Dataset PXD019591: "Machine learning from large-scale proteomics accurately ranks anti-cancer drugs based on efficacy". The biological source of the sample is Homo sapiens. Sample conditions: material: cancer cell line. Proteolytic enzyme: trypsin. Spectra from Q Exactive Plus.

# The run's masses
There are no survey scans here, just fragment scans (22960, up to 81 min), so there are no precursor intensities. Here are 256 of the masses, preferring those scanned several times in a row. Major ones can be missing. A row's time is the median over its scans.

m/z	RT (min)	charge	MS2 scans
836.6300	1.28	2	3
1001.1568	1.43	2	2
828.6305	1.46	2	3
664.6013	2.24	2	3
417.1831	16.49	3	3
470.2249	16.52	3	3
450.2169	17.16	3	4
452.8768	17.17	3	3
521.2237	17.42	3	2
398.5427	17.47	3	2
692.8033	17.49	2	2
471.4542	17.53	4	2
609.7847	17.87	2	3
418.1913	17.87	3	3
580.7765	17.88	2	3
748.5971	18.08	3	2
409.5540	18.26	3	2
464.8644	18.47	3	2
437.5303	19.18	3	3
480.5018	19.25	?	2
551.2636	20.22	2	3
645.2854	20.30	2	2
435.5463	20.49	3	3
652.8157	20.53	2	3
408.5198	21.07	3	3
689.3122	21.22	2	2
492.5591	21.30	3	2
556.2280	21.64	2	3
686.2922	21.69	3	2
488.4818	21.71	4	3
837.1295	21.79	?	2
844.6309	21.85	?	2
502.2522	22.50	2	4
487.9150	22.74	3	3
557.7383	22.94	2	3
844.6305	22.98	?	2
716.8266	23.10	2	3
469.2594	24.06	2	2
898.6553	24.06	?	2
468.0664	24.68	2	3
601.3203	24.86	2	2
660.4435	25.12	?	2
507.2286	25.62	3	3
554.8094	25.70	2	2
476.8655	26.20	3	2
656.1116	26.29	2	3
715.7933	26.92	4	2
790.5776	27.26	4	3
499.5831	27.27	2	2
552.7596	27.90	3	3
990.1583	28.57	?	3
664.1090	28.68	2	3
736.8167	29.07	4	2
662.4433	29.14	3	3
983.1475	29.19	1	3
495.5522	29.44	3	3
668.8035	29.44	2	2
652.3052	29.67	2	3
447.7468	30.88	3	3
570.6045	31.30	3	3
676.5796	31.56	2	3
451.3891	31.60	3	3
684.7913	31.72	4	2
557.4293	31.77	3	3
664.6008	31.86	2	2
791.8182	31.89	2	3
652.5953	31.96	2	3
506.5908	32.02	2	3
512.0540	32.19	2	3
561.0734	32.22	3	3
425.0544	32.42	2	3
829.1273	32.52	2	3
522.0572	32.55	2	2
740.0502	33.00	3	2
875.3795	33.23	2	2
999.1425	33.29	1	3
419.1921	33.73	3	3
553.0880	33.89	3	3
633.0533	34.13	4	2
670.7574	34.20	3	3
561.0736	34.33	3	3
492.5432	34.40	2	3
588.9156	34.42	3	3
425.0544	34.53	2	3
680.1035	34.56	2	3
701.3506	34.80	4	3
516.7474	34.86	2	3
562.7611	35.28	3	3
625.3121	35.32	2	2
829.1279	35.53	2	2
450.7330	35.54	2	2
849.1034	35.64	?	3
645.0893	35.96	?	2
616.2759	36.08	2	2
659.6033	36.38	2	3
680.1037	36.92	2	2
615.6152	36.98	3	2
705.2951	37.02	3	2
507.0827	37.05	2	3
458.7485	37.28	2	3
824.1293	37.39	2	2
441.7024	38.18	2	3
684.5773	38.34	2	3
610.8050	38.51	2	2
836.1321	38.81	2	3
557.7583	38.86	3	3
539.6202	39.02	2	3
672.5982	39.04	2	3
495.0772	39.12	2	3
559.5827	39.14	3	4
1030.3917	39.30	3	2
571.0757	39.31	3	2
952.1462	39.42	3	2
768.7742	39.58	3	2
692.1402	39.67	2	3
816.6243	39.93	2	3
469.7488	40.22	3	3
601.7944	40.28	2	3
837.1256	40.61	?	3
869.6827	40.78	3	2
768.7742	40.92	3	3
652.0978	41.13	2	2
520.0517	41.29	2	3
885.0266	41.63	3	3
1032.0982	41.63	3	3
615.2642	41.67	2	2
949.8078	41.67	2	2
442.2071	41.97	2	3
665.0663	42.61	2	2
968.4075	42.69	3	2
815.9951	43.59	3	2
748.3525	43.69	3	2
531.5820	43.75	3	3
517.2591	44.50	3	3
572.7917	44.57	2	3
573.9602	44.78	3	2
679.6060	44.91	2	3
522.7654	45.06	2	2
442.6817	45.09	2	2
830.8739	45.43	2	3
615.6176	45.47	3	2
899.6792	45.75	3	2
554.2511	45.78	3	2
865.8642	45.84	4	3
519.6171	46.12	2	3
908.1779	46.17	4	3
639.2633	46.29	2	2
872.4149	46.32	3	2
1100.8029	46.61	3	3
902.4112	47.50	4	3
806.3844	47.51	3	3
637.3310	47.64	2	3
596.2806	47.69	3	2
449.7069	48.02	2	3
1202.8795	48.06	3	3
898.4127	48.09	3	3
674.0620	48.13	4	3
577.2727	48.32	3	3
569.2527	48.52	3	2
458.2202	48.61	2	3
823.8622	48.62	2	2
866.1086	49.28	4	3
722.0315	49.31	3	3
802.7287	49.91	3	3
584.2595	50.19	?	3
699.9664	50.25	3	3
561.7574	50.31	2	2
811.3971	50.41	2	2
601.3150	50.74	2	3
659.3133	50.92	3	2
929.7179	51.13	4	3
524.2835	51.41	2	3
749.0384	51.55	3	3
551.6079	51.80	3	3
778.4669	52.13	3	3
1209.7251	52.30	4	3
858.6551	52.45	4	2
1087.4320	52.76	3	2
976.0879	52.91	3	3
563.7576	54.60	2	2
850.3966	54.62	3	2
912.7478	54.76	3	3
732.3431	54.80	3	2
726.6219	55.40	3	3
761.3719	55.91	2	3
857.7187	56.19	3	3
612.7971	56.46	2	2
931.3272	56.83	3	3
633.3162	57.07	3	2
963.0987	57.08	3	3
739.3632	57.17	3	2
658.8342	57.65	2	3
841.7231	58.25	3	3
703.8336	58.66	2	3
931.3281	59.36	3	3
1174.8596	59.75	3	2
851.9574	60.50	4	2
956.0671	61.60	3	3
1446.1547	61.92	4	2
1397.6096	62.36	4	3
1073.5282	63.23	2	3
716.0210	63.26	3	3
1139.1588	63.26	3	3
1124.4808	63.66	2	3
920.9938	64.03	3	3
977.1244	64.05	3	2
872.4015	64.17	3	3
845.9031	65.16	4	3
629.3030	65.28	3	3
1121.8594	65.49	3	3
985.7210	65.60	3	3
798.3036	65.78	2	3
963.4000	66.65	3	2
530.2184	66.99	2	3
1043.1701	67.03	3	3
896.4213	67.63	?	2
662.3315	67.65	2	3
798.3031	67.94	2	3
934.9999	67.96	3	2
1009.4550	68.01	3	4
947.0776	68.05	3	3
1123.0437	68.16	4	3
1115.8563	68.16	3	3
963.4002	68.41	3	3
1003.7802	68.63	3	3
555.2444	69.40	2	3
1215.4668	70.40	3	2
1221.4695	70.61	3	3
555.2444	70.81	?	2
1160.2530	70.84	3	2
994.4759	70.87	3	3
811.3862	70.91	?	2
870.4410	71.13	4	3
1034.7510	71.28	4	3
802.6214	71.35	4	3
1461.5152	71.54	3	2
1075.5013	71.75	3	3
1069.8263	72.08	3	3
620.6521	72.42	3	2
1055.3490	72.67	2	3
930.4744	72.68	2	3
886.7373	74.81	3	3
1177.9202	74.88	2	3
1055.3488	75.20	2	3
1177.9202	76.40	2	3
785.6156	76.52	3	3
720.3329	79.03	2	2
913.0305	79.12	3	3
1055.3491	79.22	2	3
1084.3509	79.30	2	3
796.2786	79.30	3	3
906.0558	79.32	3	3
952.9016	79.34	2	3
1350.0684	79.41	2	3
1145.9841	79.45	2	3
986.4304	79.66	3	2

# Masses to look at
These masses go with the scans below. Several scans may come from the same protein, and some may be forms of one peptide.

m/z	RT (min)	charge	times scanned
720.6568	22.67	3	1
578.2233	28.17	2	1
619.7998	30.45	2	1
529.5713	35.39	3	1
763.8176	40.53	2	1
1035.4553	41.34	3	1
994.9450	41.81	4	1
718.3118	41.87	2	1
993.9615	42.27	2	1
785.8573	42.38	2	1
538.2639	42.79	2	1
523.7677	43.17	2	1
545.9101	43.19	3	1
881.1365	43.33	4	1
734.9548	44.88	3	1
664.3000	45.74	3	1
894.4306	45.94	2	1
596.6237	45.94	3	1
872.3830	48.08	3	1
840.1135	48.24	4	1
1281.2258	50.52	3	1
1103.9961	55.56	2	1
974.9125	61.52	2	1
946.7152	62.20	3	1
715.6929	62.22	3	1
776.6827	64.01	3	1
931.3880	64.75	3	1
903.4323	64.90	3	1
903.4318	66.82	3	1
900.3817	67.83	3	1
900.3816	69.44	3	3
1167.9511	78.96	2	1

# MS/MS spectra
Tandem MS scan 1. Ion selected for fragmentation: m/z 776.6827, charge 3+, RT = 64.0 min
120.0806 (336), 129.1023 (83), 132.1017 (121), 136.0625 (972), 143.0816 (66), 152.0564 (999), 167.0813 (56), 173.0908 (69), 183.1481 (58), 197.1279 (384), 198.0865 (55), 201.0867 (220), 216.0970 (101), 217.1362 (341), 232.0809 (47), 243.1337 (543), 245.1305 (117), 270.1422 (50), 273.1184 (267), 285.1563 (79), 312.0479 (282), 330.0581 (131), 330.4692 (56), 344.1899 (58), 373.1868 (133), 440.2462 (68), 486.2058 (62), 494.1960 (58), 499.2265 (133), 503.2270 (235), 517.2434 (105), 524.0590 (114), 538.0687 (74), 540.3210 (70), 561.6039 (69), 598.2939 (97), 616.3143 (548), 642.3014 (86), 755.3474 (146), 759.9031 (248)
Annotated peaks: nothing assigned
Sequence: no peptide assigned

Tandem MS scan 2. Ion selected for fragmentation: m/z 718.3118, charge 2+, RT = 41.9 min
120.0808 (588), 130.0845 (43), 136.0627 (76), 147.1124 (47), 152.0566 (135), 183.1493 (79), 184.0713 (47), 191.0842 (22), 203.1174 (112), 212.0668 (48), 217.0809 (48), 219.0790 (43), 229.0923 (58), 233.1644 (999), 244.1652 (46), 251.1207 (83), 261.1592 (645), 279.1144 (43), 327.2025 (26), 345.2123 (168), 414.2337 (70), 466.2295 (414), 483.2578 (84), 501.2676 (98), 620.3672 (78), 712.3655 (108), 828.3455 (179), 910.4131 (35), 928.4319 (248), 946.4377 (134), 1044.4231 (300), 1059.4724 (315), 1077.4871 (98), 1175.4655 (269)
Annotated peaks: 147.1124 y1 +K; 345.2123 y3 +PT; 828.3455 y7; 1044.4231 y9 +SE; 1175.4655 y10 +M; 261.1592 b2 +IF; 130.0845 y1-NH3; 327.2025 y3-H2O; 414.2337 y4-H3PO4; 501.2676 y5-H3PO4; 946.4377 y9-H3PO4; 1077.4871 y10-H3PO4; 233.1644 a2; 191.0842 internal MS-CO; 217.0809 internal SE; 219.0790 internal MS; 251.1207 internal FM-CO; 279.1144 internal FM; 120.0808 immonium F
Sequence: IFMSETQSS(+79.97)PTK (85%) / something unlisted (15%)
Source protein: E3 SUMO-protein ligase PIAS2 (PIAS2, O75928)

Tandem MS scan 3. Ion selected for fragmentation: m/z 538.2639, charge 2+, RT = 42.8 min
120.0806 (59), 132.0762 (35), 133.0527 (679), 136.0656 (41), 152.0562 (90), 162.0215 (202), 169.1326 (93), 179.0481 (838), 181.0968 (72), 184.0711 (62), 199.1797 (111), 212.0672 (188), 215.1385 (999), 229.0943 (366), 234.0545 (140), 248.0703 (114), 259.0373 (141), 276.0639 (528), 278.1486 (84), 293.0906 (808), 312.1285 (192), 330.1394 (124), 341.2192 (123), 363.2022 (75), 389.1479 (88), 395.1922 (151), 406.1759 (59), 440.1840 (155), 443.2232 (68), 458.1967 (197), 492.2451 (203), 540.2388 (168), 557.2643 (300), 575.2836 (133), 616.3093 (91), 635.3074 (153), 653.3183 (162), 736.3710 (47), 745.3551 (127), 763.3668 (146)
Annotated peaks: 179.0481 y1 +C(+57.02); 293.0906 y2 +N; 406.1759 y3 +I; 229.0943 b2 +NN; 330.1394 b3 +T; 458.1967 b4 +Q; 557.2643 b5 +V; 276.0639 y2-NH3; 389.1479 y3-NH3; 212.0672 b2-NH3; 312.1285 b3-H2O; 440.1840 b4-H2O; 540.2388 b5-NH3; 653.3183 b6-NH3; 341.2192 internal QVL; 443.2232 internal NTQV
Sequence: NNTQVLINC(+57.02) (99%)
Source protein: Small nuclear ribonucleoprotein Sm D2 (SNRPD2, P62316)

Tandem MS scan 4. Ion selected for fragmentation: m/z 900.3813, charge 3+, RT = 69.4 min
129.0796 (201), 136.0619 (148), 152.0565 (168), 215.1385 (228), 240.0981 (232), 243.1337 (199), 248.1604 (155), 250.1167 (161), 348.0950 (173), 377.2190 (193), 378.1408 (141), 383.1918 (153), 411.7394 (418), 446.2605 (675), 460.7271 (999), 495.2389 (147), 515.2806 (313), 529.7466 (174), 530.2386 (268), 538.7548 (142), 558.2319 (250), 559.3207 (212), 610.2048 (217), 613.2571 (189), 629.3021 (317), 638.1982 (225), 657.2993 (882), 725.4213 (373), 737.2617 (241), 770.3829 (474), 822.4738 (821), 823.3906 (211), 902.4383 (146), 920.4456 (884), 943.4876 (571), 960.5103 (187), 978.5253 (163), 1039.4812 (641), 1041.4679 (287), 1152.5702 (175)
Annotated peaks: 248.1604 y2 +TK; 446.2605 y4 +PT; 613.2571 y5 +S(+79.97); 823.3906 y7 +PL; 920.4456 y8 +P; 460.7271 y8++; 515.2806 y5-H3PO4; 725.4213 y7-H3PO4; 822.4738 y8-H3PO4; 902.4383 y8-H2O; 411.7394 y8-H3PO4++; 495.2389 y9-H3PO4++; 538.7548 y10-H3PO4++; 348.0950 b3-H3PO4; 558.2319 b5-H3PO4; 638.1982 b5-H2O; 657.2993 b6-H3PO4; 737.2617 b6-H2O; 770.3829 b7-H3PO4; 215.1385 internal TI; 243.1337 internal LE; 378.1408 internal S(+79.97)PL
Sequence: T(+79.97)PS(+79.97)PLVLEGTIEQSS(+79.97)PPLS(+79.97)PTTK (90%) / T(+79.97)PS(+79.97)PLVLEGTIEQS(+79.97)SPPLS(+79.97)PTTK (10%)
Source protein: Lymphocyte-specific protein 1 (LSP1, P33241)

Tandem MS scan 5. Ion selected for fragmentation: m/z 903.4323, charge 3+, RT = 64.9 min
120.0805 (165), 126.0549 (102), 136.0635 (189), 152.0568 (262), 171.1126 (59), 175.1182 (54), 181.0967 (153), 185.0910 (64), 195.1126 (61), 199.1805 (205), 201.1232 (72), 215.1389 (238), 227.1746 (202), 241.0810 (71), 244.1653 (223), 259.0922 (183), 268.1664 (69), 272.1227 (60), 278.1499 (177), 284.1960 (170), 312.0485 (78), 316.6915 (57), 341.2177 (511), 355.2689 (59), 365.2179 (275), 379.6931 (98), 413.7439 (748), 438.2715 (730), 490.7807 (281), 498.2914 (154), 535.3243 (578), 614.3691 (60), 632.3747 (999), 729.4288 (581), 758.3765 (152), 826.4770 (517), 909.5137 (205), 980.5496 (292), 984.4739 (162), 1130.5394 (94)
Annotated peaks: 244.1653 y2 +PK; 341.2177 y3 +P; 171.1126 y3++; 438.2715 y4 +P; 535.3243 y5 +P; 268.1664 y5++; 632.3747 y6 +P; 316.6915 y6++; 729.4288 y7 +P; 365.2179 y7++; 826.4770 y8 +P; 413.7439 y8++; 227.1746 b2 +LL; 284.1960 b3 +G; 498.2914 b5 +VD; 1130.5394 b11; 909.5137 y9-H3PO4; 980.5496 y10-H3PO4; 490.7807 y10-H3PO4++; 199.1805 a2; 195.1126 internal PP; 241.0810 internal EE-H2O; 259.0922 internal EE; 272.1227 internal GVD
Sequence: LLGVDLGSMDEEEEIAT(+79.97)PPPPPPPK (99%)
Source protein: Stress-induced-phosphoprotein 1 (STIP1, P31948)

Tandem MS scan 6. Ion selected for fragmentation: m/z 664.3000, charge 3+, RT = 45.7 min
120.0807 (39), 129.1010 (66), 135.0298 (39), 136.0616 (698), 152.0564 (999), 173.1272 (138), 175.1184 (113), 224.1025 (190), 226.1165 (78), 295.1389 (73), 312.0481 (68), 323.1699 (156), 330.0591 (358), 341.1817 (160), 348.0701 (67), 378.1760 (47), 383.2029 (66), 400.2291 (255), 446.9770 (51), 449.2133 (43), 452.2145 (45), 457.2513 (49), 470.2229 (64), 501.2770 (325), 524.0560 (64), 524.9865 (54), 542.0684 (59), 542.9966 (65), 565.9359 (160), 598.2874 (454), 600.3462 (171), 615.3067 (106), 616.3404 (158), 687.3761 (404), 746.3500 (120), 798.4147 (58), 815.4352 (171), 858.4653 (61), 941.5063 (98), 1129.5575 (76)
Annotated peaks: 175.1184 y1 +R; 400.2291 y3 +PQ; 501.2770 y4 +T; 600.3462 y5 +V; 687.3761 y6 +S; 815.4352 y7 +Q; 1129.5575 y10 +ANE; 470.2229 b5; 383.2029 y3-NH3; 798.4147 y7-NH3; 452.2145 b5-H2O
Sequence: (-17.03)-QGSITS(+79.97)PQANEQSVTPQR (85%) / something unlisted (15%)
Source protein: Serine/arginine repetitive matrix protein 2 (SRRM2, Q9UQ35)

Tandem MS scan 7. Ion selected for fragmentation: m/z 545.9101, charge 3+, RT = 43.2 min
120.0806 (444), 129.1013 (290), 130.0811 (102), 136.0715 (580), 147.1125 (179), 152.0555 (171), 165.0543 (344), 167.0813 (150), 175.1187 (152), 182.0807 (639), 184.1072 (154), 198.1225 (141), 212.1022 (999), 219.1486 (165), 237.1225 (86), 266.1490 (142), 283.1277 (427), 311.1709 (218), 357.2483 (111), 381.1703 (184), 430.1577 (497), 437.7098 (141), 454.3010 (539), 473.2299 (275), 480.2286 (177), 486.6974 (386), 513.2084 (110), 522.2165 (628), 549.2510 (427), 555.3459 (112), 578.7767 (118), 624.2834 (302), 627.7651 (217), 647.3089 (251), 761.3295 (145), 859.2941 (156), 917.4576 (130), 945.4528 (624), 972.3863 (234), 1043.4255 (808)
Annotated peaks: 182.0807 y1 +Y; 283.1277 y2 +T; 480.2286 b4; 430.1577 b7++ +S(+79.97)PD; 972.3863 b8 +L; 486.6974 b8++; 1043.4255 b9 +A; 522.2165 b9++; 627.7651 b11++ +PN; 647.3089 y6-NH3; 549.2510 b5-H3PO4; 761.3295 b7-H3PO4; 381.1703 b7-H3PO4++; 437.7098 b8-H3PO4++; 945.4528 b9-H3PO4; 473.2299 b9-H3PO4++; 513.2084 b9-H2O++; 578.7767 b11-H3PO4++; 184.1072 internal PN-CO; 212.1022 internal PN; 311.1709 internal PNV
Sequence: ARHDS(+79.97)PDLAPNVTY (99%)
Source protein: BUD13 homolog (BUD13, Q9BRD0)

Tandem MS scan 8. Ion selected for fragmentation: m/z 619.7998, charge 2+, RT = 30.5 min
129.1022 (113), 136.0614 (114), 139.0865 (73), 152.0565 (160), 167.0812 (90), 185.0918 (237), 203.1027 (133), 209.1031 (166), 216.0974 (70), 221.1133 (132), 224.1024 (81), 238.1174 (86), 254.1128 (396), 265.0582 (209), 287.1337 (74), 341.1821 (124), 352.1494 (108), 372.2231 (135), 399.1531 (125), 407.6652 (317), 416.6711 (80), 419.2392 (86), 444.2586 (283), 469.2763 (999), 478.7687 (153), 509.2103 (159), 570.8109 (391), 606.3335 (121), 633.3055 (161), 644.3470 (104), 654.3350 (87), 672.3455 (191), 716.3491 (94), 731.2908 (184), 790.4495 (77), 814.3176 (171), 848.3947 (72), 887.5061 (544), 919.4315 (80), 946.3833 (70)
Annotated peaks: 372.2231 y3 +PQK; 469.2763 y4 +P; 606.3335 y5 +H; 790.4495 y7 +AL; 887.5061 y8 +P; 444.2586 y8++; 185.0918 b2 +SP; 129.1022 y1-H2O; 478.7687 y9-H3PO4++; 167.0812 b2-H2O; 254.1128 b3-H3PO4; 672.3455 b7-H3PO4; 570.8109 precursor-H3PO4++; 265.0582 internal PS(+79.97); 419.2392 internal PALH
Sequence: SPS(+79.97)PALHPPQK (95%)
Source protein: 3'-5' RNA helicase YTHDC2 (YTHDC2, Q9H6S0)

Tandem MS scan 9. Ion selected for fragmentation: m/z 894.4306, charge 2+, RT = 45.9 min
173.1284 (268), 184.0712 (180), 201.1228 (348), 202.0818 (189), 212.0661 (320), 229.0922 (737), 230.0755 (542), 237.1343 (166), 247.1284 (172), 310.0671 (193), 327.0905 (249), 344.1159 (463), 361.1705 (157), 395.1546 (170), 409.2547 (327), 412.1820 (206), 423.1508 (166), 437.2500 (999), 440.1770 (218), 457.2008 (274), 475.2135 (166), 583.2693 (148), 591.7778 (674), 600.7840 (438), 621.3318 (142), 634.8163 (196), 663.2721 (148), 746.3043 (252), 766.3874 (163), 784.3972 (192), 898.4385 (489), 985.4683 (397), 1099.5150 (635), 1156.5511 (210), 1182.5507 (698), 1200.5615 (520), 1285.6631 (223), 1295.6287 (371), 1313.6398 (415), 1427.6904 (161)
Annotated peaks: 247.1284 y2 +DI; 361.1705 y3 +N; 475.2135 y4 +N; 201.1228 b2 +SI; 437.2500 b4 +VH; 621.3318 b6 +PS; 784.3972 b7 +Y; 898.4385 b8 +N; 985.4683 b9 +S; 1099.5150 b10 +N; 1200.5615 b11 +T; 600.7840 b11++; 1313.6398 b12 +L; 1427.6904 b13 +N; 457.2008 y4-H2O; 766.3874 b7-H2O; 1182.5507 b11-H2O; 591.7778 b11-H2O++; 1295.6287 b12-H2O; 173.1284 a2; 409.2547 a4; 184.0712 internal NS-H2O; 202.0818 internal NS; 229.0922 internal NN; 230.0755 internal ND; 237.1343 internal VH; 663.2721 internal PSYNSN
Sequence: SIVHPSYNSNTLNNDI (99%)
Source protein: Serine protease 1 (PRSS1, P00760, Bos taurus), a common contaminant

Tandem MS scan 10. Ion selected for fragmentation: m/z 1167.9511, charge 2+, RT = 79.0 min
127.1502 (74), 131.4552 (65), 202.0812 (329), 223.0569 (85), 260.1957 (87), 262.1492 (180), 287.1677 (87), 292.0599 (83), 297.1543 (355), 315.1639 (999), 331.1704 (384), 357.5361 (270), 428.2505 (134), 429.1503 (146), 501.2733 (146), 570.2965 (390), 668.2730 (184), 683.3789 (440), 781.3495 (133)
Annotated peaks: 262.1492 y2 +SR; 429.1503 y3 +S(+79.97); 202.0812 b2 +NS; 315.1639 b3 +L; 428.2505 b4 +L; 331.1704 y3-H3PO4; 501.2733 y5-H3PO4; 668.2730 y6-H3PO4; 781.3495 y7-H3PO4; 297.1543 b3-H2O; 287.1677 a3
Sequence: NSLLAGGDDDTMS(+79.97)VIS(+79.97)GIS(+79.97)SR (40%) / NSLLAGGDDDT(+79.97)MSVIS(+79.97)GIS(+79.97)SR (25%) / NSLLAGGDDDTMS(+79.97)VIS(+79.97)GISS(+79.97)R (15%) / NSLLAGGDDDT(+79.97)MSVIS(+79.97)GISS(+79.97)R (5%)
Source protein: Cohesin subunit SA-2 (STAG2, Q8N3U4)

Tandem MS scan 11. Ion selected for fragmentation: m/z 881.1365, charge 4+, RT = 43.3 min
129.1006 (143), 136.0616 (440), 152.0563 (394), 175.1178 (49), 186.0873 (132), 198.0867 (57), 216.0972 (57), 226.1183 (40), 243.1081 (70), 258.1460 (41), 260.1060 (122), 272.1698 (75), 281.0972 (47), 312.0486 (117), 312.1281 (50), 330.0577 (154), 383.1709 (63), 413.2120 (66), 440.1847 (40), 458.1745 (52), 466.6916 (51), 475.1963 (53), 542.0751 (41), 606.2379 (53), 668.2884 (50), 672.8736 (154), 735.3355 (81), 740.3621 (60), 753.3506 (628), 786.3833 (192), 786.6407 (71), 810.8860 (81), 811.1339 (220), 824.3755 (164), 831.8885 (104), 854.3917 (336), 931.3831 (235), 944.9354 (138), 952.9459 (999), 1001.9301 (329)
Annotated peaks: 413.2120 y3 +HEK; 753.3506 y6 +PQD; 854.3917 y7 +T; 1001.9301 y18++; 668.2884 y18+++; 260.1060 b2 +MQ; 475.1963 b5 +GTG; 606.2379 b6 +M; 129.1006 y1-H2O; 258.1460 y2-H2O; 735.3355 y6-H2O; 952.9459 y18-H3PO4++; 458.1745 b5-NH3; 931.3831 b10-H2O; 186.0873 internal QG; 198.0867 internal SQ-H2O; 216.0972 internal SQ; 226.1183 internal QP; 243.1081 internal QN
Sequence: MQGTGMQGASIQGGSQPGGFS(+79.97)PGQNQVTPQDHEK (60%) / something unlisted (40%)
Source protein: Cleavage stimulation factor subunit 2 (CSTF2, P33240), if the peptide is right

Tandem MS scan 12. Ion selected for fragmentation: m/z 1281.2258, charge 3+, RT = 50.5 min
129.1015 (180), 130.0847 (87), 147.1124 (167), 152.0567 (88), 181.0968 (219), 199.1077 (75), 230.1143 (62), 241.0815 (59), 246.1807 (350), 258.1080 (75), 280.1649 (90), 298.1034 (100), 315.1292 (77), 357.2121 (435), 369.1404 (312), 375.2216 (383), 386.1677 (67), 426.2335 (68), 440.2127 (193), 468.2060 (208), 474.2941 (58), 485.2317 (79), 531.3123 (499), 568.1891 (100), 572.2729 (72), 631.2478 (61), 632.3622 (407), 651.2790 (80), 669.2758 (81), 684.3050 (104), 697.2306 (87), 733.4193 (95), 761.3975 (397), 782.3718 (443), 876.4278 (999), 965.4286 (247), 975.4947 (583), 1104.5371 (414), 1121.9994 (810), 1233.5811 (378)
Annotated peaks: 147.1124 y1 +K; 246.1807 y2 +V; 375.2216 y3 +E; 474.2941 y4 +V; 531.3123 y5 +G; 632.3622 y6 +T; 761.3975 y7 +E; 876.4278 y8 +D; 975.4947 y9 +V; 1104.5371 y10 +E; 1233.5811 y11 +E; 315.1292 b3 +QGE; 386.1677 b4 +A; 485.2317 b5 +V; 572.2729 b6 +S; 129.1015 y1-H2O; 130.0847 y1-NH3; 357.2121 y3-H2O; 298.1034 b3-NH3; 369.1404 b4-NH3; 468.2060 b5-NH3; 669.2758 b7-NH3; 782.3718 b8-NH3; 181.0968 internal TP-H2O; 199.1077 internal TP; 230.1143 internal TQ; 258.1080 internal QE; 426.2335 internal PTVQ
Sequence: QGEAVSNIQENTQTPTVQEES(+79.97)EEEEVDETGVEVK (40%) / QGEAVSNIQENTQT(+79.97)PTVQEESEEEEVDETGVEVK (35%) / QGEAVSNIQENTQTPT(+79.97)VQEESEEEEVDETGVEVK (10%) / QGEAVSNIQENT(+79.97)QTPTVQEESEEEEVDETGVEVK (5%)
Source protein: Nascent polypeptide-associated complex subunit alpha (NACA, Q13765)

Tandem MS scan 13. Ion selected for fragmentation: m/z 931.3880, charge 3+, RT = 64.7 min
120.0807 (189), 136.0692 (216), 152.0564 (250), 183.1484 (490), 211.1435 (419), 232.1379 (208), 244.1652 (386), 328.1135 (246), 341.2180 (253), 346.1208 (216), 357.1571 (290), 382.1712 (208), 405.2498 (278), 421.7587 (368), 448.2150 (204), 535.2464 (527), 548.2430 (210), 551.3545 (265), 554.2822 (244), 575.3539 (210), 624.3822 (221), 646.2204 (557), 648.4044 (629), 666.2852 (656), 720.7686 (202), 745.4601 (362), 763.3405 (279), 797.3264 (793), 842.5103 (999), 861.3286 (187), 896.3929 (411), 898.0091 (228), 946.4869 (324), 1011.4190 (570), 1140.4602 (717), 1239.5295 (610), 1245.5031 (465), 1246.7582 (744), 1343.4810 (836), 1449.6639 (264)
Annotated peaks: 232.1379 y2 +GR; 448.2150 y4 +SE; 535.2464 y5 +S; 666.2852 y6 +M; 797.3264 y7 +M; 896.3929 y8 +V; 1011.4190 y9 +D; 1140.4602 y10 +E; 1239.5295 y11 +V; 1449.6639 y13 +PI; 1343.4810 b11; 720.7686 b12++ +P; 1245.5031 b11-H3PO4; 183.1484 internal PI-CO; 211.1435 internal PI; 554.2822 internal PIVED
Sequence: RGTS(+79.97)LMEDDEEPIVEDVMMSSEGR (60%) / RGT(+79.97)SLMEDDEEPIVEDVMMSSEGR (25%)
Source protein: Cohesin subunit SA-2 (STAG2, Q8N3U4)

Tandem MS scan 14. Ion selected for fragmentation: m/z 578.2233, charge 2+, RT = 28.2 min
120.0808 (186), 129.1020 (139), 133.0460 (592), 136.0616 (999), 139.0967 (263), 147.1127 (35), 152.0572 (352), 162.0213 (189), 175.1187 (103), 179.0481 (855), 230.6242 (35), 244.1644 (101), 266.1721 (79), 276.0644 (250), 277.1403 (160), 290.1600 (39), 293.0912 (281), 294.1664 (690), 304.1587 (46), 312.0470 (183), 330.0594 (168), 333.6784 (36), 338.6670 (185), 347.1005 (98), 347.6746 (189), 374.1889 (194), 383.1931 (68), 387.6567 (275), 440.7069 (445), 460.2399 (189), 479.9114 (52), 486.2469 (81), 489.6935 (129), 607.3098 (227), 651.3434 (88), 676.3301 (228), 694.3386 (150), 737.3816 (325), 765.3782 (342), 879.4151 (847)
Annotated peaks: 179.0481 y1 +C(+57.02); 293.0912 y2 +N; 294.1664 b2 +RH; 276.0644 y2-NH3; 347.1005 y3-NH3; 277.1403 b2-NH3; 374.1889 b3-NH3; 460.2399 b4-H3PO4; 230.6242 b4-H3PO4++; 607.3098 b5-H3PO4; 304.1587 b5-H3PO4++; 694.3386 b6-H3PO4; 347.6746 b6-H3PO4++; 387.6567 b6-H2O++; 765.3782 b7-H3PO4; 383.1931 b7-H3PO4++; 879.4151 b8-H3PO4; 266.1721 a2; 120.0808 immonium F
Sequence: RHPS(+79.97)FSANC(+57.02) (98%)
Source protein: Protein TASOR 2 (TASOR2, Q5VWN6)

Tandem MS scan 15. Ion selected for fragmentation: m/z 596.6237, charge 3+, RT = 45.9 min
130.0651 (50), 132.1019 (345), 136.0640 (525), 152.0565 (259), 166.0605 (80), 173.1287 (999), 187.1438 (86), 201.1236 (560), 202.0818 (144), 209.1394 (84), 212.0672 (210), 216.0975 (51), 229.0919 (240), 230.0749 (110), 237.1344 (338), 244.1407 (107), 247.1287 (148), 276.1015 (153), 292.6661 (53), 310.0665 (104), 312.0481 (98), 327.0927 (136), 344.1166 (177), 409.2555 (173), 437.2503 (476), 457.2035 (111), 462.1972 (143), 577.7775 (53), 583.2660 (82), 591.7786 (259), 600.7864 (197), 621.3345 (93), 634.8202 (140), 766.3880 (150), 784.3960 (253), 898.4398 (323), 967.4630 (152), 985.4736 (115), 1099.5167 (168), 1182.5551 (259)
The same neutral mass as scan 9, in a different charge state and at about the same time. The peaks in common include scan 9's b4, b6, b7, b8, b9, b10, b11++ and y2.
Annotated peaks: 132.1019 y1 +I; 247.1287 y2 +D; 201.1236 b2 +SI; 437.2503 b4 +VH; 621.3345 b6 +PS; 784.3960 b7 +Y; 898.4398 b8 +N; 985.4736 b9 +S; 1099.5167 b10 +N; 600.7864 b11++ +T; 457.2035 y4-H2O; 766.3880 b7-H2O; 967.4630 b9-H2O; 1182.5551 b11-H2O; 591.7786 b11-H2O++; 173.1287 a2; 409.2555 a4; 202.0818 internal NS; 209.1394 internal VH-CO; 216.0975 internal NT; 229.0919 internal NN; 230.0749 internal ND; 237.1344 internal VH; 462.1972 internal PSYN
Sequence: SIVHPSYNSNTLNNDI (99%)
Source protein: Serine protease 1 (PRSS1, P00760, Bos taurus), a common contaminant

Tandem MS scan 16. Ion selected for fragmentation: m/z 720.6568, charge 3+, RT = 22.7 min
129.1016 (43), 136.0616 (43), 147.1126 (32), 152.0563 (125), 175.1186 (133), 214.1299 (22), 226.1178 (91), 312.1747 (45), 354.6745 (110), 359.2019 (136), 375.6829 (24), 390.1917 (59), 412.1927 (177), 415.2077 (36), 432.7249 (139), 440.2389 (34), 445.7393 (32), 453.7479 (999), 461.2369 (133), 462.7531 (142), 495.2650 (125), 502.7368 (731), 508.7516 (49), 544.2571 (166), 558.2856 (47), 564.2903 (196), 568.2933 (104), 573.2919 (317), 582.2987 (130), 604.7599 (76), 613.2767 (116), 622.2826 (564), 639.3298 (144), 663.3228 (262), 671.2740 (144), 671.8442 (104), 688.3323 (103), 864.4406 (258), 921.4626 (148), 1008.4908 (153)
Annotated peaks: 175.1186 y1 +R; 312.1747 y2 +H; 440.2389 y3 +Q; 568.2933 y4 +Q; 639.3298 y5 +A; 864.4406 y7 +PQ; 432.7249 y7++; 921.4626 y8 +G; 461.2369 y8++; 1008.4908 y9 +S; 214.1299 b2 +GR; 375.6829 y6-NH3++; 412.1927 b4-H3PO4; 354.6745 b8-H3PO4++; 390.1917 b9-H3PO4++; 226.1178 internal PGA
Sequence: GRES(+79.97)PGAAATSSSGPQAQQHR (98%)
Source protein: 7SK snRNA methylphosphate capping enzyme (MEPCE, Q7L2J0)

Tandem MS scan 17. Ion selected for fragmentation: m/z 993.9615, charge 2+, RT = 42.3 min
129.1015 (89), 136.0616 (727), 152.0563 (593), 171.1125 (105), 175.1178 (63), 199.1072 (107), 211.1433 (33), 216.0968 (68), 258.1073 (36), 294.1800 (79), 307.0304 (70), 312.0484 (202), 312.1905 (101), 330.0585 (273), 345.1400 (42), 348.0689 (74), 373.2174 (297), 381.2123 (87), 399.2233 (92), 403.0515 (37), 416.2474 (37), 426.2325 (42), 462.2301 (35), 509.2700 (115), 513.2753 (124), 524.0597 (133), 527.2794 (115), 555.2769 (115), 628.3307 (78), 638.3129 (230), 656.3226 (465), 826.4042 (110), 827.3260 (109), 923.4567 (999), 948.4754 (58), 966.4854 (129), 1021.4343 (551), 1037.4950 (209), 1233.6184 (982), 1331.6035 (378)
Annotated peaks: 175.1178 y1 +R; 373.2174 y3 +PT; 827.3260 y7; 1021.4343 y9 +PP; 1331.6035 y12 +PVN; 199.1072 b2 +TP; 312.1905 b3 +L; 399.2233 b4 +S; 527.2794 b5 +Q; 656.3226 b6 +E; 966.4854 b9 +PVN; 513.2753 y5-H3PO4; 826.4042 y8-H3PO4; 923.4567 y9-H3PO4; 462.2301 y9-H3PO4++; 1037.4950 y10-H3PO4; 1233.6184 y12-H3PO4; 294.1800 b3-H2O; 381.2123 b4-H2O; 509.2700 b5-H2O; 638.3129 b6-H2O; 948.4754 b9-H2O; 171.1125 a2; 628.3307 a6; 211.1433 internal PL; 216.0968 internal SQ; 258.1073 internal QE; 345.1400 internal SQE; 426.2325 internal PLSQ; 555.2769 internal PLSQE
Sequence: TPLSQEPVNPPSEAS(+79.97)PTR (98%)
Source protein: Serine/arginine repetitive matrix protein 2 (SRRM2, Q9UQ35)

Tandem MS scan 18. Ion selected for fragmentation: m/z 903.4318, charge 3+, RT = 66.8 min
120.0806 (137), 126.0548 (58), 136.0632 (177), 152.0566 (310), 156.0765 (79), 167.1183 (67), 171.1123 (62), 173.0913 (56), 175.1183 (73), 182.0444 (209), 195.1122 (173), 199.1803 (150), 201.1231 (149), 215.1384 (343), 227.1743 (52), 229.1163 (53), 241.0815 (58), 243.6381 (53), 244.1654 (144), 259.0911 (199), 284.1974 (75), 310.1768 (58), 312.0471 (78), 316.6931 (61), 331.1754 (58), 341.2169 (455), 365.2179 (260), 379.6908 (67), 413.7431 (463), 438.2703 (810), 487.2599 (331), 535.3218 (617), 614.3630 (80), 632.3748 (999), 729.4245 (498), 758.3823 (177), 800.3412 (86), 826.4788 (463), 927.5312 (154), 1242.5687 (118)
Same precursor as scan 5, but 2 min later. A modification may sit on another residue here, which would move the fragments between the two sites. The peaks in common include scan 5's y4, y5, y6, y6++, y7, y7++, y8 and y8++.
Annotated peaks: 244.1654 y2 +PK; 341.2169 y3 +P; 171.1123 y3++; 438.2703 y4 +P; 535.3218 y5 +P; 632.3748 y6 +P; 316.6931 y6++; 729.4245 y7 +P; 365.2179 y7++; 826.4788 y8 +P; 413.7431 y8++; 927.5312 y9 +T; 227.1743 b2 +LL; 284.1974 b3 +G; 199.1803 a2; 167.1183 internal PP-CO; 173.0913 internal AT; 195.1122 internal PP; 201.1231 internal DL-CO; 229.1163 internal DL; 241.0815 internal EE-H2O; 259.0911 internal EE
Sequence: LLGVDLGS(+79.97)MDEEEEIATPPPPPPPK (85%) / something unlisted (15%)
Source protein: Stress-induced-phosphoprotein 1 (STIP1, P31948)

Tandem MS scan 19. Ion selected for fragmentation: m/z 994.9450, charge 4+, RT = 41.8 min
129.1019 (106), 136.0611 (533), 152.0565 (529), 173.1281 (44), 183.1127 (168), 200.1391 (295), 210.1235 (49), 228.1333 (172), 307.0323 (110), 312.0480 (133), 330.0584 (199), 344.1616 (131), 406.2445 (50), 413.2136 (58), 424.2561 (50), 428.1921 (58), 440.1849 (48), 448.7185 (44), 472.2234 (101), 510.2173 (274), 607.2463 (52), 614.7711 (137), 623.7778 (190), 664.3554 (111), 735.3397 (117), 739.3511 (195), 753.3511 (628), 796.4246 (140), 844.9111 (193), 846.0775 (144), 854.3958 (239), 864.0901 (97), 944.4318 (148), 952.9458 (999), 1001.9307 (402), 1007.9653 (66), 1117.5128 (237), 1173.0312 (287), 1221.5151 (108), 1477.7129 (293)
Annotated peaks: 413.2136 y3 +HEK; 753.3511 y6 +PQD; 854.3958 y7 +T; 1477.7129 y13; 739.3511 y13++; 1001.9307 y18++; 228.1333 b2 +QV; 424.2561 b4 +PV; 129.1019 y1-H2O; 735.3397 y6-H2O; 952.9458 y18-H3PO4++; 1117.5128 y22-H3PO4++; 1221.5151 y23-H2O++; 210.1235 b2-H2O; 406.2445 b4-H2O; 200.1391 a2; 344.1616 internal PVM(+15.99); 472.2234 internal PVM(+15.99)Q; 607.2463 internal PQDHE
Sequence: QVPVM(+15.99)QGTGM(+15.99)QGASIQGGSQPGGFS(+79.97)PGQNQVTPQDHEK (60%) / something unlisted (40%)
Source protein: Cleavage stimulation factor subunit 2 (CSTF2, P33240), if the peptide is right

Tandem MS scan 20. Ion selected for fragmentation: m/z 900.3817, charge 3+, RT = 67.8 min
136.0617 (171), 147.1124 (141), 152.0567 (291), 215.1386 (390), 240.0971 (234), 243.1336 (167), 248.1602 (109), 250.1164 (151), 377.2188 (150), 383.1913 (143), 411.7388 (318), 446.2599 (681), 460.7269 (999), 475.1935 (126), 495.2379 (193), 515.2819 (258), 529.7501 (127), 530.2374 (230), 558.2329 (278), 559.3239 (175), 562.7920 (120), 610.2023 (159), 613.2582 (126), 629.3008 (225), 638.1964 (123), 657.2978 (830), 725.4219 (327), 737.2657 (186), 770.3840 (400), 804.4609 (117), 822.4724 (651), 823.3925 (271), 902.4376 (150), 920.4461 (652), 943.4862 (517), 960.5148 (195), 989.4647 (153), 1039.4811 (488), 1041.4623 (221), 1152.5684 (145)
Same precursor as scan 4, but 2 min earlier. Recurring here: scan 4's y2, y4, y5, y7, y8 and y8++.
Annotated peaks: 147.1124 y1 +K; 248.1602 y2 +T; 446.2599 y4 +PT; 613.2582 y5 +S(+79.97); 823.3925 y7 +PL; 920.4461 y8 +P; 460.7269 y8++; 515.2819 y5-H3PO4; 725.4219 y7-H3PO4; 822.4724 y8-H3PO4; 902.4376 y8-H2O; 411.7388 y8-H3PO4++; 989.4647 y9-H3PO4; 495.2379 y9-H3PO4++; 558.2329 b5-H3PO4; 638.1964 b5-H2O; 657.2978 b6-H3PO4; 737.2657 b6-H2O; 770.3840 b7-H3PO4; 215.1386 internal TI; 243.1336 internal LE; 475.1935 internal PS(+79.97)PL
Sequence: T(+79.97)PS(+79.97)PLVLEGTIEQSS(+79.97)PPLS(+79.97)PTTK (85%) / something unlisted (15%)
Source protein: Lymphocyte-specific protein 1 (LSP1, P33241)

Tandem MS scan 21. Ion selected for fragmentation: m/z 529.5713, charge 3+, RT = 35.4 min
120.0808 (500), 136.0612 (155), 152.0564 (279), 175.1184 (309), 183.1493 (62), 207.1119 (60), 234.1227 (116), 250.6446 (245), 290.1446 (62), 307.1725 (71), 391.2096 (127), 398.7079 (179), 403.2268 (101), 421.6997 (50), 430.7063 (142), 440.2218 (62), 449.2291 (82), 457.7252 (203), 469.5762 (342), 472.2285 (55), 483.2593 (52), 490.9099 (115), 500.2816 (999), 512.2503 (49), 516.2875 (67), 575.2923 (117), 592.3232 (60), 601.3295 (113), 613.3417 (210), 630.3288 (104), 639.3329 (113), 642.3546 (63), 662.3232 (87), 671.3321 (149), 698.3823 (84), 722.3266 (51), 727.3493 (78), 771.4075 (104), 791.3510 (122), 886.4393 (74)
Annotated peaks: 175.1184 y1 +R; 290.1446 y2 +D; 403.2268 y3 +L; 500.2816 y4 +P; 250.6446 y4++; 601.3295 y5 +T; 698.3823 y6 +P; 391.2096 b3 +FSR; 575.2923 b5 +PS; 722.3266 b6 +M(+15.99); 483.2593 y4-NH3; 457.7252 y8-H3PO4++; 671.3321 y12-H3PO4++; 791.3510 b7-H3PO4; 207.1119 a2; 120.0808 immonium F
Sequence: FSRPSM(+15.99)S(+79.97)PTPLDR (99%)
Source protein: Serine/arginine repetitive matrix protein 2 (SRRM2, Q9UQ35)

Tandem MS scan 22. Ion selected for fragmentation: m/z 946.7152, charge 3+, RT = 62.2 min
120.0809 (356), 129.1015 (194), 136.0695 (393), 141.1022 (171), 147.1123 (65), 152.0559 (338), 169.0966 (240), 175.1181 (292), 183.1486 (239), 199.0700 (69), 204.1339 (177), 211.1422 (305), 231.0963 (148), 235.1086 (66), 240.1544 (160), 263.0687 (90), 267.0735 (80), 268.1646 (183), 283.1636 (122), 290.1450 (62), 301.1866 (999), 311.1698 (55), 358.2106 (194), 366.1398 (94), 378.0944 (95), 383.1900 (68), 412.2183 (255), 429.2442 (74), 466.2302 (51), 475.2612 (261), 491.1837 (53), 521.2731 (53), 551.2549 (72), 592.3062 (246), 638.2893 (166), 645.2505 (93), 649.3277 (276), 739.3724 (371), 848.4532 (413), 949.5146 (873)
Annotated peaks: 147.1123 y1 +K; 204.1339 y2 +G; 301.1866 y3 +P; 429.2442 y4 +Q; 592.3062 y5 +Y; 739.3724 y6 +F; 949.5146 y8 +PL; 475.2612 y8++; 267.0735 b2 +S(+79.97)V; 366.1398 b3 +V; 129.1015 y1-H2O; 412.2183 y4-NH3; 169.0966 b2-H3PO4; 268.1646 b3-H3PO4; 383.1900 b4-H3PO4; 645.2505 b6-H3PO4; 183.1486 internal PL-CO; 211.1422 internal PL; 263.0687 internal DM(+15.99); 358.2106 internal PLF; 378.0944 internal DM(+15.99)D; 521.2731 internal PLFY; 120.0809 immonium F
Sequence: S(+79.97)VVDM(+15.99)DLDDTDDGDDNAPLFYQPGK (90%)
Source protein: E3 ubiquitin-protein ligase UBR5 (UBR5, O95071)

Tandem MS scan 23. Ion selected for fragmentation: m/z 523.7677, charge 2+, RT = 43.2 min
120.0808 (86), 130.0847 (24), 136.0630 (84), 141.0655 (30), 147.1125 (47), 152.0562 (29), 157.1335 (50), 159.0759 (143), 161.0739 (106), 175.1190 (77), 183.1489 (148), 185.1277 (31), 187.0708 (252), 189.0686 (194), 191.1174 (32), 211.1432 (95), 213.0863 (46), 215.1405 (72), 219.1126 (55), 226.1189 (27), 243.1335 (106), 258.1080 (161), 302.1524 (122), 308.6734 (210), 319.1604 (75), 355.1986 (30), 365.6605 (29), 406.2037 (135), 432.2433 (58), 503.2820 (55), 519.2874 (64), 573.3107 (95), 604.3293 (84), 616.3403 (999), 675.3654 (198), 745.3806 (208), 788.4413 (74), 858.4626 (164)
Annotated peaks: 175.1190 y1 +R; 406.2037 y4 +GSS; 519.2874 y5 +L; 616.3403 y6 +P; 308.6734 y6++; 745.3806 y7 +E; 858.4626 y8 +L; 189.0686 b2 +GM; 302.1524 b3 +L; 161.0739 a2; 183.1489 internal PL-CO; 211.1432 internal PL; 215.1405 internal LE-CO; 243.1335 internal LE; 355.1986 internal PLGS
Sequence: GMLEPLGSSR (99%)
Source protein: Serine/arginine repetitive matrix protein 2 (SRRM2, Q9UQ35)

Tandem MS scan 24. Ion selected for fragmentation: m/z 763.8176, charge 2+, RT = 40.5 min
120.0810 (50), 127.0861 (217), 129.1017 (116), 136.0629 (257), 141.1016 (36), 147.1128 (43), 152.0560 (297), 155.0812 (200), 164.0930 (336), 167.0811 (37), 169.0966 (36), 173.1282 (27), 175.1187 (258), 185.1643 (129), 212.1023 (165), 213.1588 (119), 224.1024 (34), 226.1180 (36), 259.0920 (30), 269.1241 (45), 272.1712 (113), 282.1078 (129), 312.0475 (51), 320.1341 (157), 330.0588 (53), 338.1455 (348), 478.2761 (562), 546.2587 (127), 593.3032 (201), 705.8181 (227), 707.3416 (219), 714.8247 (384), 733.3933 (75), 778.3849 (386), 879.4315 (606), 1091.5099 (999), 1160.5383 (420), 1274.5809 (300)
Annotated peaks: 175.1187 y1 +R; 478.2761 y4 +GFV; 593.3032 y5 +D; 707.3416 y6 +N; 778.3849 y7 +A; 879.4315 y8 +T; 1091.5099 y10 +PD; 546.2587 y10++; 155.0812 b2 +GP; 269.1241 b3 +N; 1160.5383 y11-H3PO4; 1274.5809 y12-H3PO4; 338.1455 b4-H3PO4; 127.0861 a2; 714.8247 precursor-H3PO4++; 212.1023 internal PN; 120.0810 immonium F
Sequence: GPNS(+79.97)PDTANDGFVR (99%)
Source protein: Heterogeneous nuclear ribonucleoprotein H (HNRNPH1, P31943) (or a close relative)

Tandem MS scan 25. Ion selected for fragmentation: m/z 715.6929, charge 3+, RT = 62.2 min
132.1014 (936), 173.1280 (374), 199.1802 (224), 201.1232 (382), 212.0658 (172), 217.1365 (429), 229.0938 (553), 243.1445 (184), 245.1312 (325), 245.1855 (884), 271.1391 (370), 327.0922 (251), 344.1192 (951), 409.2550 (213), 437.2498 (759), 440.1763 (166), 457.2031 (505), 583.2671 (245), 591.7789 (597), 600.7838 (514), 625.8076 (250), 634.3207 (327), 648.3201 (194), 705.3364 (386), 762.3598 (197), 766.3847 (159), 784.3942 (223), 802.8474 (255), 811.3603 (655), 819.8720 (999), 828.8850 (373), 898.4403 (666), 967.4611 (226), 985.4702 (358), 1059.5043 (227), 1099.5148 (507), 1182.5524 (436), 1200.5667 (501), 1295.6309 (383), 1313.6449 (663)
Compared with scan 15, this peptide measures about 357.21 Da heavier. The peaks in common include scan 15's b2, b4, b7, b8, b9, b10, b11++ and y1.
Annotated peaks: 132.1014 y1 +I; 245.1855 y2 +L; 201.1232 b2 +SI; 437.2498 b4 +VH; 784.3942 b7 +PSY; 898.4403 b8 +N; 985.4702 b9 +S; 1099.5148 b10 +N; 1200.5667 b11 +T; 600.7838 b11++; 1313.6449 b12 +L; 828.8850 b15++ +NND; 766.3847 b7-H2O; 967.4611 b9-H2O; 1182.5524 b11-H2O; 591.7789 b11-H2O++; 1295.6309 b12-H2O; 648.3201 b12-H2O++; 705.3364 b13-H2O++; 762.3598 b14-H2O++; 819.8720 b15-H2O++; 173.1280 a2; 409.2550 a4; 217.1365 internal IM-CO; 229.0938 internal NN; 245.1312 internal IM; 344.1192 internal NND; 457.2031 internal LNND
Sequence: SIVHPSYNSNTLNNDIMLI (99%)
Source protein: Serine protease 1 (PRSS1, P00760, Bos taurus), a common contaminant

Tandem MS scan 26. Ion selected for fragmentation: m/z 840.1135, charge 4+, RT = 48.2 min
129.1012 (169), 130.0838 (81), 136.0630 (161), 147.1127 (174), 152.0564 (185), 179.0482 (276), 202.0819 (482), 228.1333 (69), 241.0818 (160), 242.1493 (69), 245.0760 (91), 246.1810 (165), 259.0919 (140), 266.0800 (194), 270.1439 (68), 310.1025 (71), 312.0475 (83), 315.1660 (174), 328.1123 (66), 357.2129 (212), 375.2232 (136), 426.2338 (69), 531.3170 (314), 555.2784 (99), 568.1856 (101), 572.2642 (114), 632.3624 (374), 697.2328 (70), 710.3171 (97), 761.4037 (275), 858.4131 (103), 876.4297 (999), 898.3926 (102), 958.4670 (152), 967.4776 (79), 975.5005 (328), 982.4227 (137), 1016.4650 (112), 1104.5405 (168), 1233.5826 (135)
Annotated peaks: 147.1127 y1 +K; 246.1810 y2 +V; 375.2232 y3 +E; 531.3170 y5 +GV; 632.3624 y6 +T; 761.4037 y7 +E; 876.4297 y8 +D; 975.5005 y9 +V; 1104.5405 y10 +E; 1233.5826 y11 +E; 202.0819 b2 +SN; 315.1660 b3 +I; 572.2642 b5 +QE; 1016.4650 b9; 129.1012 y1-H2O; 130.0838 y1-NH3; 357.2129 y3-H2O; 858.4131 y8-H2O; 958.4670 y9-NH3; 898.3926 b8-NH3; 228.1333 internal NI; 241.0818 internal EE-H2O; 242.1493 internal IQ; 245.0760 internal DE; 259.0919 internal EE; 426.2338 internal PTVQ; 555.2784 internal PTVQE
Sequence: SNIQENTQTPTVQEES(+79.97)EEEEVDETGVEVK (50%) / SNIQENTQTPT(+79.97)VQEESEEEEVDETGVEVK (35%) / SNIQENTQT(+79.97)PTVQEESEEEEVDETGVEVK (10%)
Source protein: Nascent polypeptide-associated complex subunit alpha (NACA, Q13765)

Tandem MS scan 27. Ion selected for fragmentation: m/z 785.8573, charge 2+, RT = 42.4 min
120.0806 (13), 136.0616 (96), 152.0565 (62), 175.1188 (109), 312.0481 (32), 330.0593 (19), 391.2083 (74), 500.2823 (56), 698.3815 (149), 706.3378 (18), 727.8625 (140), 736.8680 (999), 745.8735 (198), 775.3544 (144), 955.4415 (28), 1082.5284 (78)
Compared with scan 21, this peptide measures about 15.99 Da lighter. The peaks in common include scan 21's b3, y1, y4 and y6. Moved by the same mass: scan 21's b6 to 706.3378.
Annotated peaks: 175.1188 y1 +R; 500.2823 y4 +PLD; 698.3815 y6 +PT; 391.2083 b3 +FSR; 706.3378 b6 +PSM; 1082.5284 y10-H3PO4; 775.3544 b7-H3PO4; 736.8680 precursor-H3PO4++; 120.0806 immonium F
Sequence: FSRPSMS(+79.97)PTPLDR (90%)
Source protein: Serine/arginine repetitive matrix protein 2 (SRRM2, Q9UQ35)

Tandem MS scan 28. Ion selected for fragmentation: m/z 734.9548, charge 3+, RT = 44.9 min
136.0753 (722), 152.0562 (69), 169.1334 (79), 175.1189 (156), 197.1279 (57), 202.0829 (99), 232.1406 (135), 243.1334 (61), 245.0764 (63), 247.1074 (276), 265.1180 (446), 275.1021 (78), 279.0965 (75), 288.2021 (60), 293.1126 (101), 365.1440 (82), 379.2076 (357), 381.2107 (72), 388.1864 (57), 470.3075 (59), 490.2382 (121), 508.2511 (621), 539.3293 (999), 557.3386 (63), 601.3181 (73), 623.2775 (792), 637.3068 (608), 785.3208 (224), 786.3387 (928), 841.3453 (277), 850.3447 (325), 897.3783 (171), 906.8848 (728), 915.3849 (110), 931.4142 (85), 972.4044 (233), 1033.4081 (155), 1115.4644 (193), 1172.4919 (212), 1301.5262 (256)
Annotated peaks: 175.1189 y1 +R; 232.1406 y2 +G; 379.2076 y3 +F; 508.2511 y4 +E; 623.2775 y5 +D; 786.3387 y6 +Y; 915.3849 y7 +E; 972.4044 y8 +G; 293.1126 b2 +EY; 490.2382 y4-H2O; 897.3783 y7-H2O; 850.3447 y14-H3PO4++; 906.8848 y15-H3PO4++; 275.1021 b2-H2O; 388.1864 b3-H2O; 931.4142 b7-H2O; 265.1180 a2; 243.1334 internal IE; 245.0764 internal DE; 279.0965 internal YD; 136.0753 immonium Y
Sequence: EYIEREES(+79.97)DGEYDEFGR (99%)
Source protein: Zinc finger Ran-binding domain-containing protein 2 (ZRANB2, O95218)

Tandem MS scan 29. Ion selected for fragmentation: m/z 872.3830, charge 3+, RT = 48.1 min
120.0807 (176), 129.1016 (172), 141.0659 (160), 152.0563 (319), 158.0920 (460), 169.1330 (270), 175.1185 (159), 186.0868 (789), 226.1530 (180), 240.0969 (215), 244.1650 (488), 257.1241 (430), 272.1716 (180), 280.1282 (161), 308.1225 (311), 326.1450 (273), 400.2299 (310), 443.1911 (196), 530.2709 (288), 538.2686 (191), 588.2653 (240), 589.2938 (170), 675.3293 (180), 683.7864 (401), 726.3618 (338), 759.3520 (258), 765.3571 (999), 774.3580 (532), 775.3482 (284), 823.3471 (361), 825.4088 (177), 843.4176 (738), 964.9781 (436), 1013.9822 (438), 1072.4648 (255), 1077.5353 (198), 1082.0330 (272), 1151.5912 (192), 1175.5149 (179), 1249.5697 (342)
Annotated peaks: 244.1650 y2 +PK; 675.3293 y7; 843.4176 y9 +PA; 683.7864 y13++; 186.0868 b2 +NA; 257.1241 b3 +A; 1249.5697 b11; 129.1016 y1-H2O; 226.1530 y2-H2O; 825.4088 y9-H2O; 1072.4648 y11-H3PO4; 240.0969 b3-NH3; 326.1450 b4-H2O; 1151.5912 b11-H3PO4; 158.0920 a2; 759.3520 internal PLRS(+79.97)PQ; 120.0807 immonium F
Sequence: NAASFPLRS(+79.97)PQPVC(+57.02)S(+79.97)PAGSEGTPK (90%)
Source protein: Nipped-B-like protein (NIPBL, Q6KC79)

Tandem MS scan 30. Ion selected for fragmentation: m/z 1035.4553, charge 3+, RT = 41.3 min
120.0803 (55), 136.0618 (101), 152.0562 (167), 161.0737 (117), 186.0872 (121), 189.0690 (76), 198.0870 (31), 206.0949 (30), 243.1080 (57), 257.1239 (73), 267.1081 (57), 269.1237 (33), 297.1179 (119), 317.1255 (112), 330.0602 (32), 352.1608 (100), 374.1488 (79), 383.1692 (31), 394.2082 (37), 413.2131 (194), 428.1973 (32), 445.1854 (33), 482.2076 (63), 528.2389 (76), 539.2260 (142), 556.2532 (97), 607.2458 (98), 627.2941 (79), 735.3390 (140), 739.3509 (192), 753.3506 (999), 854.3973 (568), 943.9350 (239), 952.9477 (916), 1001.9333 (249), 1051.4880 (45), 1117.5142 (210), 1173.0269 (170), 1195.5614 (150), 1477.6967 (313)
Annotated peaks: 413.2131 y3 +HEK; 528.2389 y4 +D; 753.3506 y6 +PQ; 854.3973 y7 +T; 1195.5614 y10 +NQV; 1477.6967 y13 +PGQ; 739.3509 y13++; 1001.9333 y18++; 189.0690 b2 +GM; 317.1255 b3 +Q; 374.1488 b4 +G; 445.1854 b5 +A; 735.3390 y6-H2O; 952.9477 y18-H3PO4++; 1117.5142 y22-H3PO4++; 627.2941 b7-H2O; 161.0737 a2; 186.0872 internal QG; 243.1080 internal QN; 257.1239 internal QGA; 267.1081 internal HE; 607.2458 internal PQDHE; 120.0803 immonium F
Sequence: GMQGASIQGGSQPGGFS(+79.97)PGQNQVTPQDHEK (90%)
Source protein: Cleavage stimulation factor subunit 2 (CSTF2, P33240)

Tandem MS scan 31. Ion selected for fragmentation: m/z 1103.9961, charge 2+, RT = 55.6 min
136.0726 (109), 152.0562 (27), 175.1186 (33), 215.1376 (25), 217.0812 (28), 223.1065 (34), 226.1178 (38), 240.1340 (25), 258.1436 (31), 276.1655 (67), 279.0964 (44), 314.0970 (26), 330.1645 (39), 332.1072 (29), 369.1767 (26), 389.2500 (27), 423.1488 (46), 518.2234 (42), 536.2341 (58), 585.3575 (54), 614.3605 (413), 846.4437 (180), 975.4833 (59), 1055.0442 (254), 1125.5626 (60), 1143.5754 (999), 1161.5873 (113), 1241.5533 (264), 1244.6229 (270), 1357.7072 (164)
Annotated peaks: 175.1186 y1 +R; 276.1655 y2 +T; 389.2500 y3 +L; 614.3605 y5 +PQ; 1241.5533 y10; 258.1436 b3 +LGS; 536.2341 b5 +YD; 846.4437 y7-H3PO4; 975.4833 y8-H3PO4; 1143.5754 y10-H3PO4; 1244.6229 y11-H3PO4; 1357.7072 y12-H3PO4; 240.1340 b3-H2O; 518.2234 b5-H2O; 215.1376 internal LT; 217.0812 internal SE; 226.1178 internal PQ; 279.0964 internal YD; 314.0970 internal DSE-H2O; 330.1645 internal SEL; 332.1072 internal DSE; 423.1488 internal GSYD
Sequence: LGSYDSELTPAEYS(+79.97)PQLTR (98%)
Source protein: Mitotic spindle assembly checkpoint protein MAD1 (MAD1L1, Q9Y6D9)

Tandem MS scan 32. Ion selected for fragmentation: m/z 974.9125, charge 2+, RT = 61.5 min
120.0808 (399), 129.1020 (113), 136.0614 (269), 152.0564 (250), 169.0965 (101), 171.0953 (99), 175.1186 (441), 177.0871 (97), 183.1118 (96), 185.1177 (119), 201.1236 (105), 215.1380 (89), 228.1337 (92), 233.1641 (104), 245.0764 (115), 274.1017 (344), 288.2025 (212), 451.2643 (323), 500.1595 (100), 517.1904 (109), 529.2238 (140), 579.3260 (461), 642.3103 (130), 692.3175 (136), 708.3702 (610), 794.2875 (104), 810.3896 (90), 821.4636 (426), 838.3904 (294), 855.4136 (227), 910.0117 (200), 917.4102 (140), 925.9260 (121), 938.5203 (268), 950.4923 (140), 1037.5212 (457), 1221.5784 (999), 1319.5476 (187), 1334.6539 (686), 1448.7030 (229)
Annotated peaks: 175.1186 y1 +R; 288.2025 y2 +L; 451.2643 y3 +Y; 579.3260 y4 +Q; 708.3702 y5 +E; 821.4636 y6 +I; 950.4923 y7 +E; 1037.5212 y8 +S; 1319.5476 y10 +S(+79.97)D; 274.1017 b3 +TGD; 517.1904 b5 +EN; 1221.5784 y10-H3PO4; 1334.6539 y11-H3PO4; 1448.7030 y12-H3PO4; 500.1595 b5-NH3; 925.9260 precursor-H3PO4++; 228.1337 internal NI; 245.0764 internal DE
Sequence: TGDENIS(+79.97)DSEIEQYLR (99%)
Source protein: Transcription factor IIIB 50 kDa subunit (BRF2, Q9HAW0)

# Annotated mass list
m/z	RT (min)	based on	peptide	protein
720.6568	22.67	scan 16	GRES(+79.97)PGAAATSSSGPQAQQHR	MEPCE
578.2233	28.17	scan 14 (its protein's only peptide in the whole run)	RHPS(+79.97)FSANC(+57.02)	TASOR2 (rests on one peptide)
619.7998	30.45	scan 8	SPS(+79.97)PALHPPQK	YTHDC2
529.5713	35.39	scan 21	FSRPSM(+15.99)S(+79.97)PTPLDR	SRRM2
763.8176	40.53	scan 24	GPNS(+79.97)PDTANDGFVR	HNRNPH1 (or a close relative)
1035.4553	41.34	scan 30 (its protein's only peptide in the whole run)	GMQGASIQGGSQPGGFS(+79.97)PGQNQVTPQDHEK	CSTF2 (rests on one peptide)
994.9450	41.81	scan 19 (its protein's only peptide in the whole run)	QVPVM(+15.99)QGTGM(+15.99)QGASIQGGSQPGGFS(+79.97)PGQNQVTPQDHEK (uncertain)	CSTF2, if the peptide is right (rests on one peptide)
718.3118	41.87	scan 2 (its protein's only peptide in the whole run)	IFMSETQSS(+79.97)PTK	PIAS2 (rests on one peptide)
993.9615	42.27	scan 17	TPLSQEPVNPPSEAS(+79.97)PTR	SRRM2
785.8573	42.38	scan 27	FSRPSMS(+79.97)PTPLDR	SRRM2
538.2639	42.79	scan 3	NNTQVLINC(+57.02)	SNRPD2
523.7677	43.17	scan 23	GMLEPLGSSR	SRRM2
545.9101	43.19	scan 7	ARHDS(+79.97)PDLAPNVTY	BUD13
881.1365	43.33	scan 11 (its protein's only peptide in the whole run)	MQGTGMQGASIQGGSQPGGFS(+79.97)PGQNQVTPQDHEK (uncertain)	CSTF2, if the peptide is right (rests on one peptide)
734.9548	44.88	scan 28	EYIEREES(+79.97)DGEYDEFGR	ZRANB2
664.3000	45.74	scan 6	(-17.03)-QGSITS(+79.97)PQANEQSVTPQR	SRRM2
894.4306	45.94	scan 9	SIVHPSYNSNTLNNDI	PRSS1 of Bos taurus, a contaminant
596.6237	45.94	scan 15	SIVHPSYNSNTLNNDI	PRSS1 of Bos taurus, a contaminant
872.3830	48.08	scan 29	NAASFPLRS(+79.97)PQPVC(+57.02)S(+79.97)PAGSEGTPK	NIPBL
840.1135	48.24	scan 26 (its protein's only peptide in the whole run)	SNIQENTQTPTVQEES(+79.97)EEEEVDETGVEVK (site uncertain)	NACA (rests on one peptide)
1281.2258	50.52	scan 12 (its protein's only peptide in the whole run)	QGEAVSNIQENTQTPTVQEES(+79.97)EEEEVDETGVEVK (site uncertain)	NACA (rests on one peptide)
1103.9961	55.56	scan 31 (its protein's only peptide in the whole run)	LGSYDSELTPAEYS(+79.97)PQLTR	MAD1L1 (rests on one peptide)
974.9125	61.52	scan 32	TGDENIS(+79.97)DSEIEQYLR	BRF2
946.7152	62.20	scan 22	S(+79.97)VVDM(+15.99)DLDDTDDGDDNAPLFYQPGK	UBR5
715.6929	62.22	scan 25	SIVHPSYNSNTLNNDIMLI	PRSS1 of Bos taurus, a contaminant
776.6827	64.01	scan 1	unknown	-
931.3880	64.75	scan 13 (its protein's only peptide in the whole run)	RGTS(+79.97)LMEDDEEPIVEDVMMSSEGR (site uncertain)	STAG2 (rests on one peptide)
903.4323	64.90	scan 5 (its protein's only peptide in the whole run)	LLGVDLGSMDEEEEIAT(+79.97)PPPPPPPK	STIP1 (rests on one peptide)
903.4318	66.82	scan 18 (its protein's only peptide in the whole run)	LLGVDLGS(+79.97)MDEEEEIATPPPPPPPK	STIP1 (rests on one peptide)
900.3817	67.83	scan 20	T(+79.97)PS(+79.97)PLVLEGTIEQSS(+79.97)PPLS(+79.97)PTTK	LSP1
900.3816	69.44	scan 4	T(+79.97)PS(+79.97)PLVLEGTIEQSS(+79.97)PPLS(+79.97)PTTK (site uncertain)	LSP1
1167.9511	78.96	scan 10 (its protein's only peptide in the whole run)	NSLLAGGDDDTMS(+79.97)VIS(+79.97)GIS(+79.97)SR (site uncertain)	STAG2 (rests on one peptide)

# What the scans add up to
- Scans 6, 17, 21, 23 and 27: 4 peptides of Serine/arginine repetitive matrix protein 2 (SRRM2, Q9UQ35). These scans cover residues 384-401, 852-869, 2117-2129 and 2134-2143 of its 2752 residues.
- Scans 9, 15 and 25: 2 peptides of Serine protease 1 (PRSS1, P00760, Bos taurus), a common contaminant. These scans cover residues 93-111 of its 246 residues.
- Scans 10 and 13: 2 peptides of Cohesin subunit SA-2 (STAG2, Q8N3U4). These scans cover residues 1046-1066 and 1158-1181 of its 1231 residues.
- Scans 12 and 26: 2 peptides of Nascent polypeptide-associated complex subunit alpha (NACA, Q13765). These scans cover residues 146-179 of its 215 residues.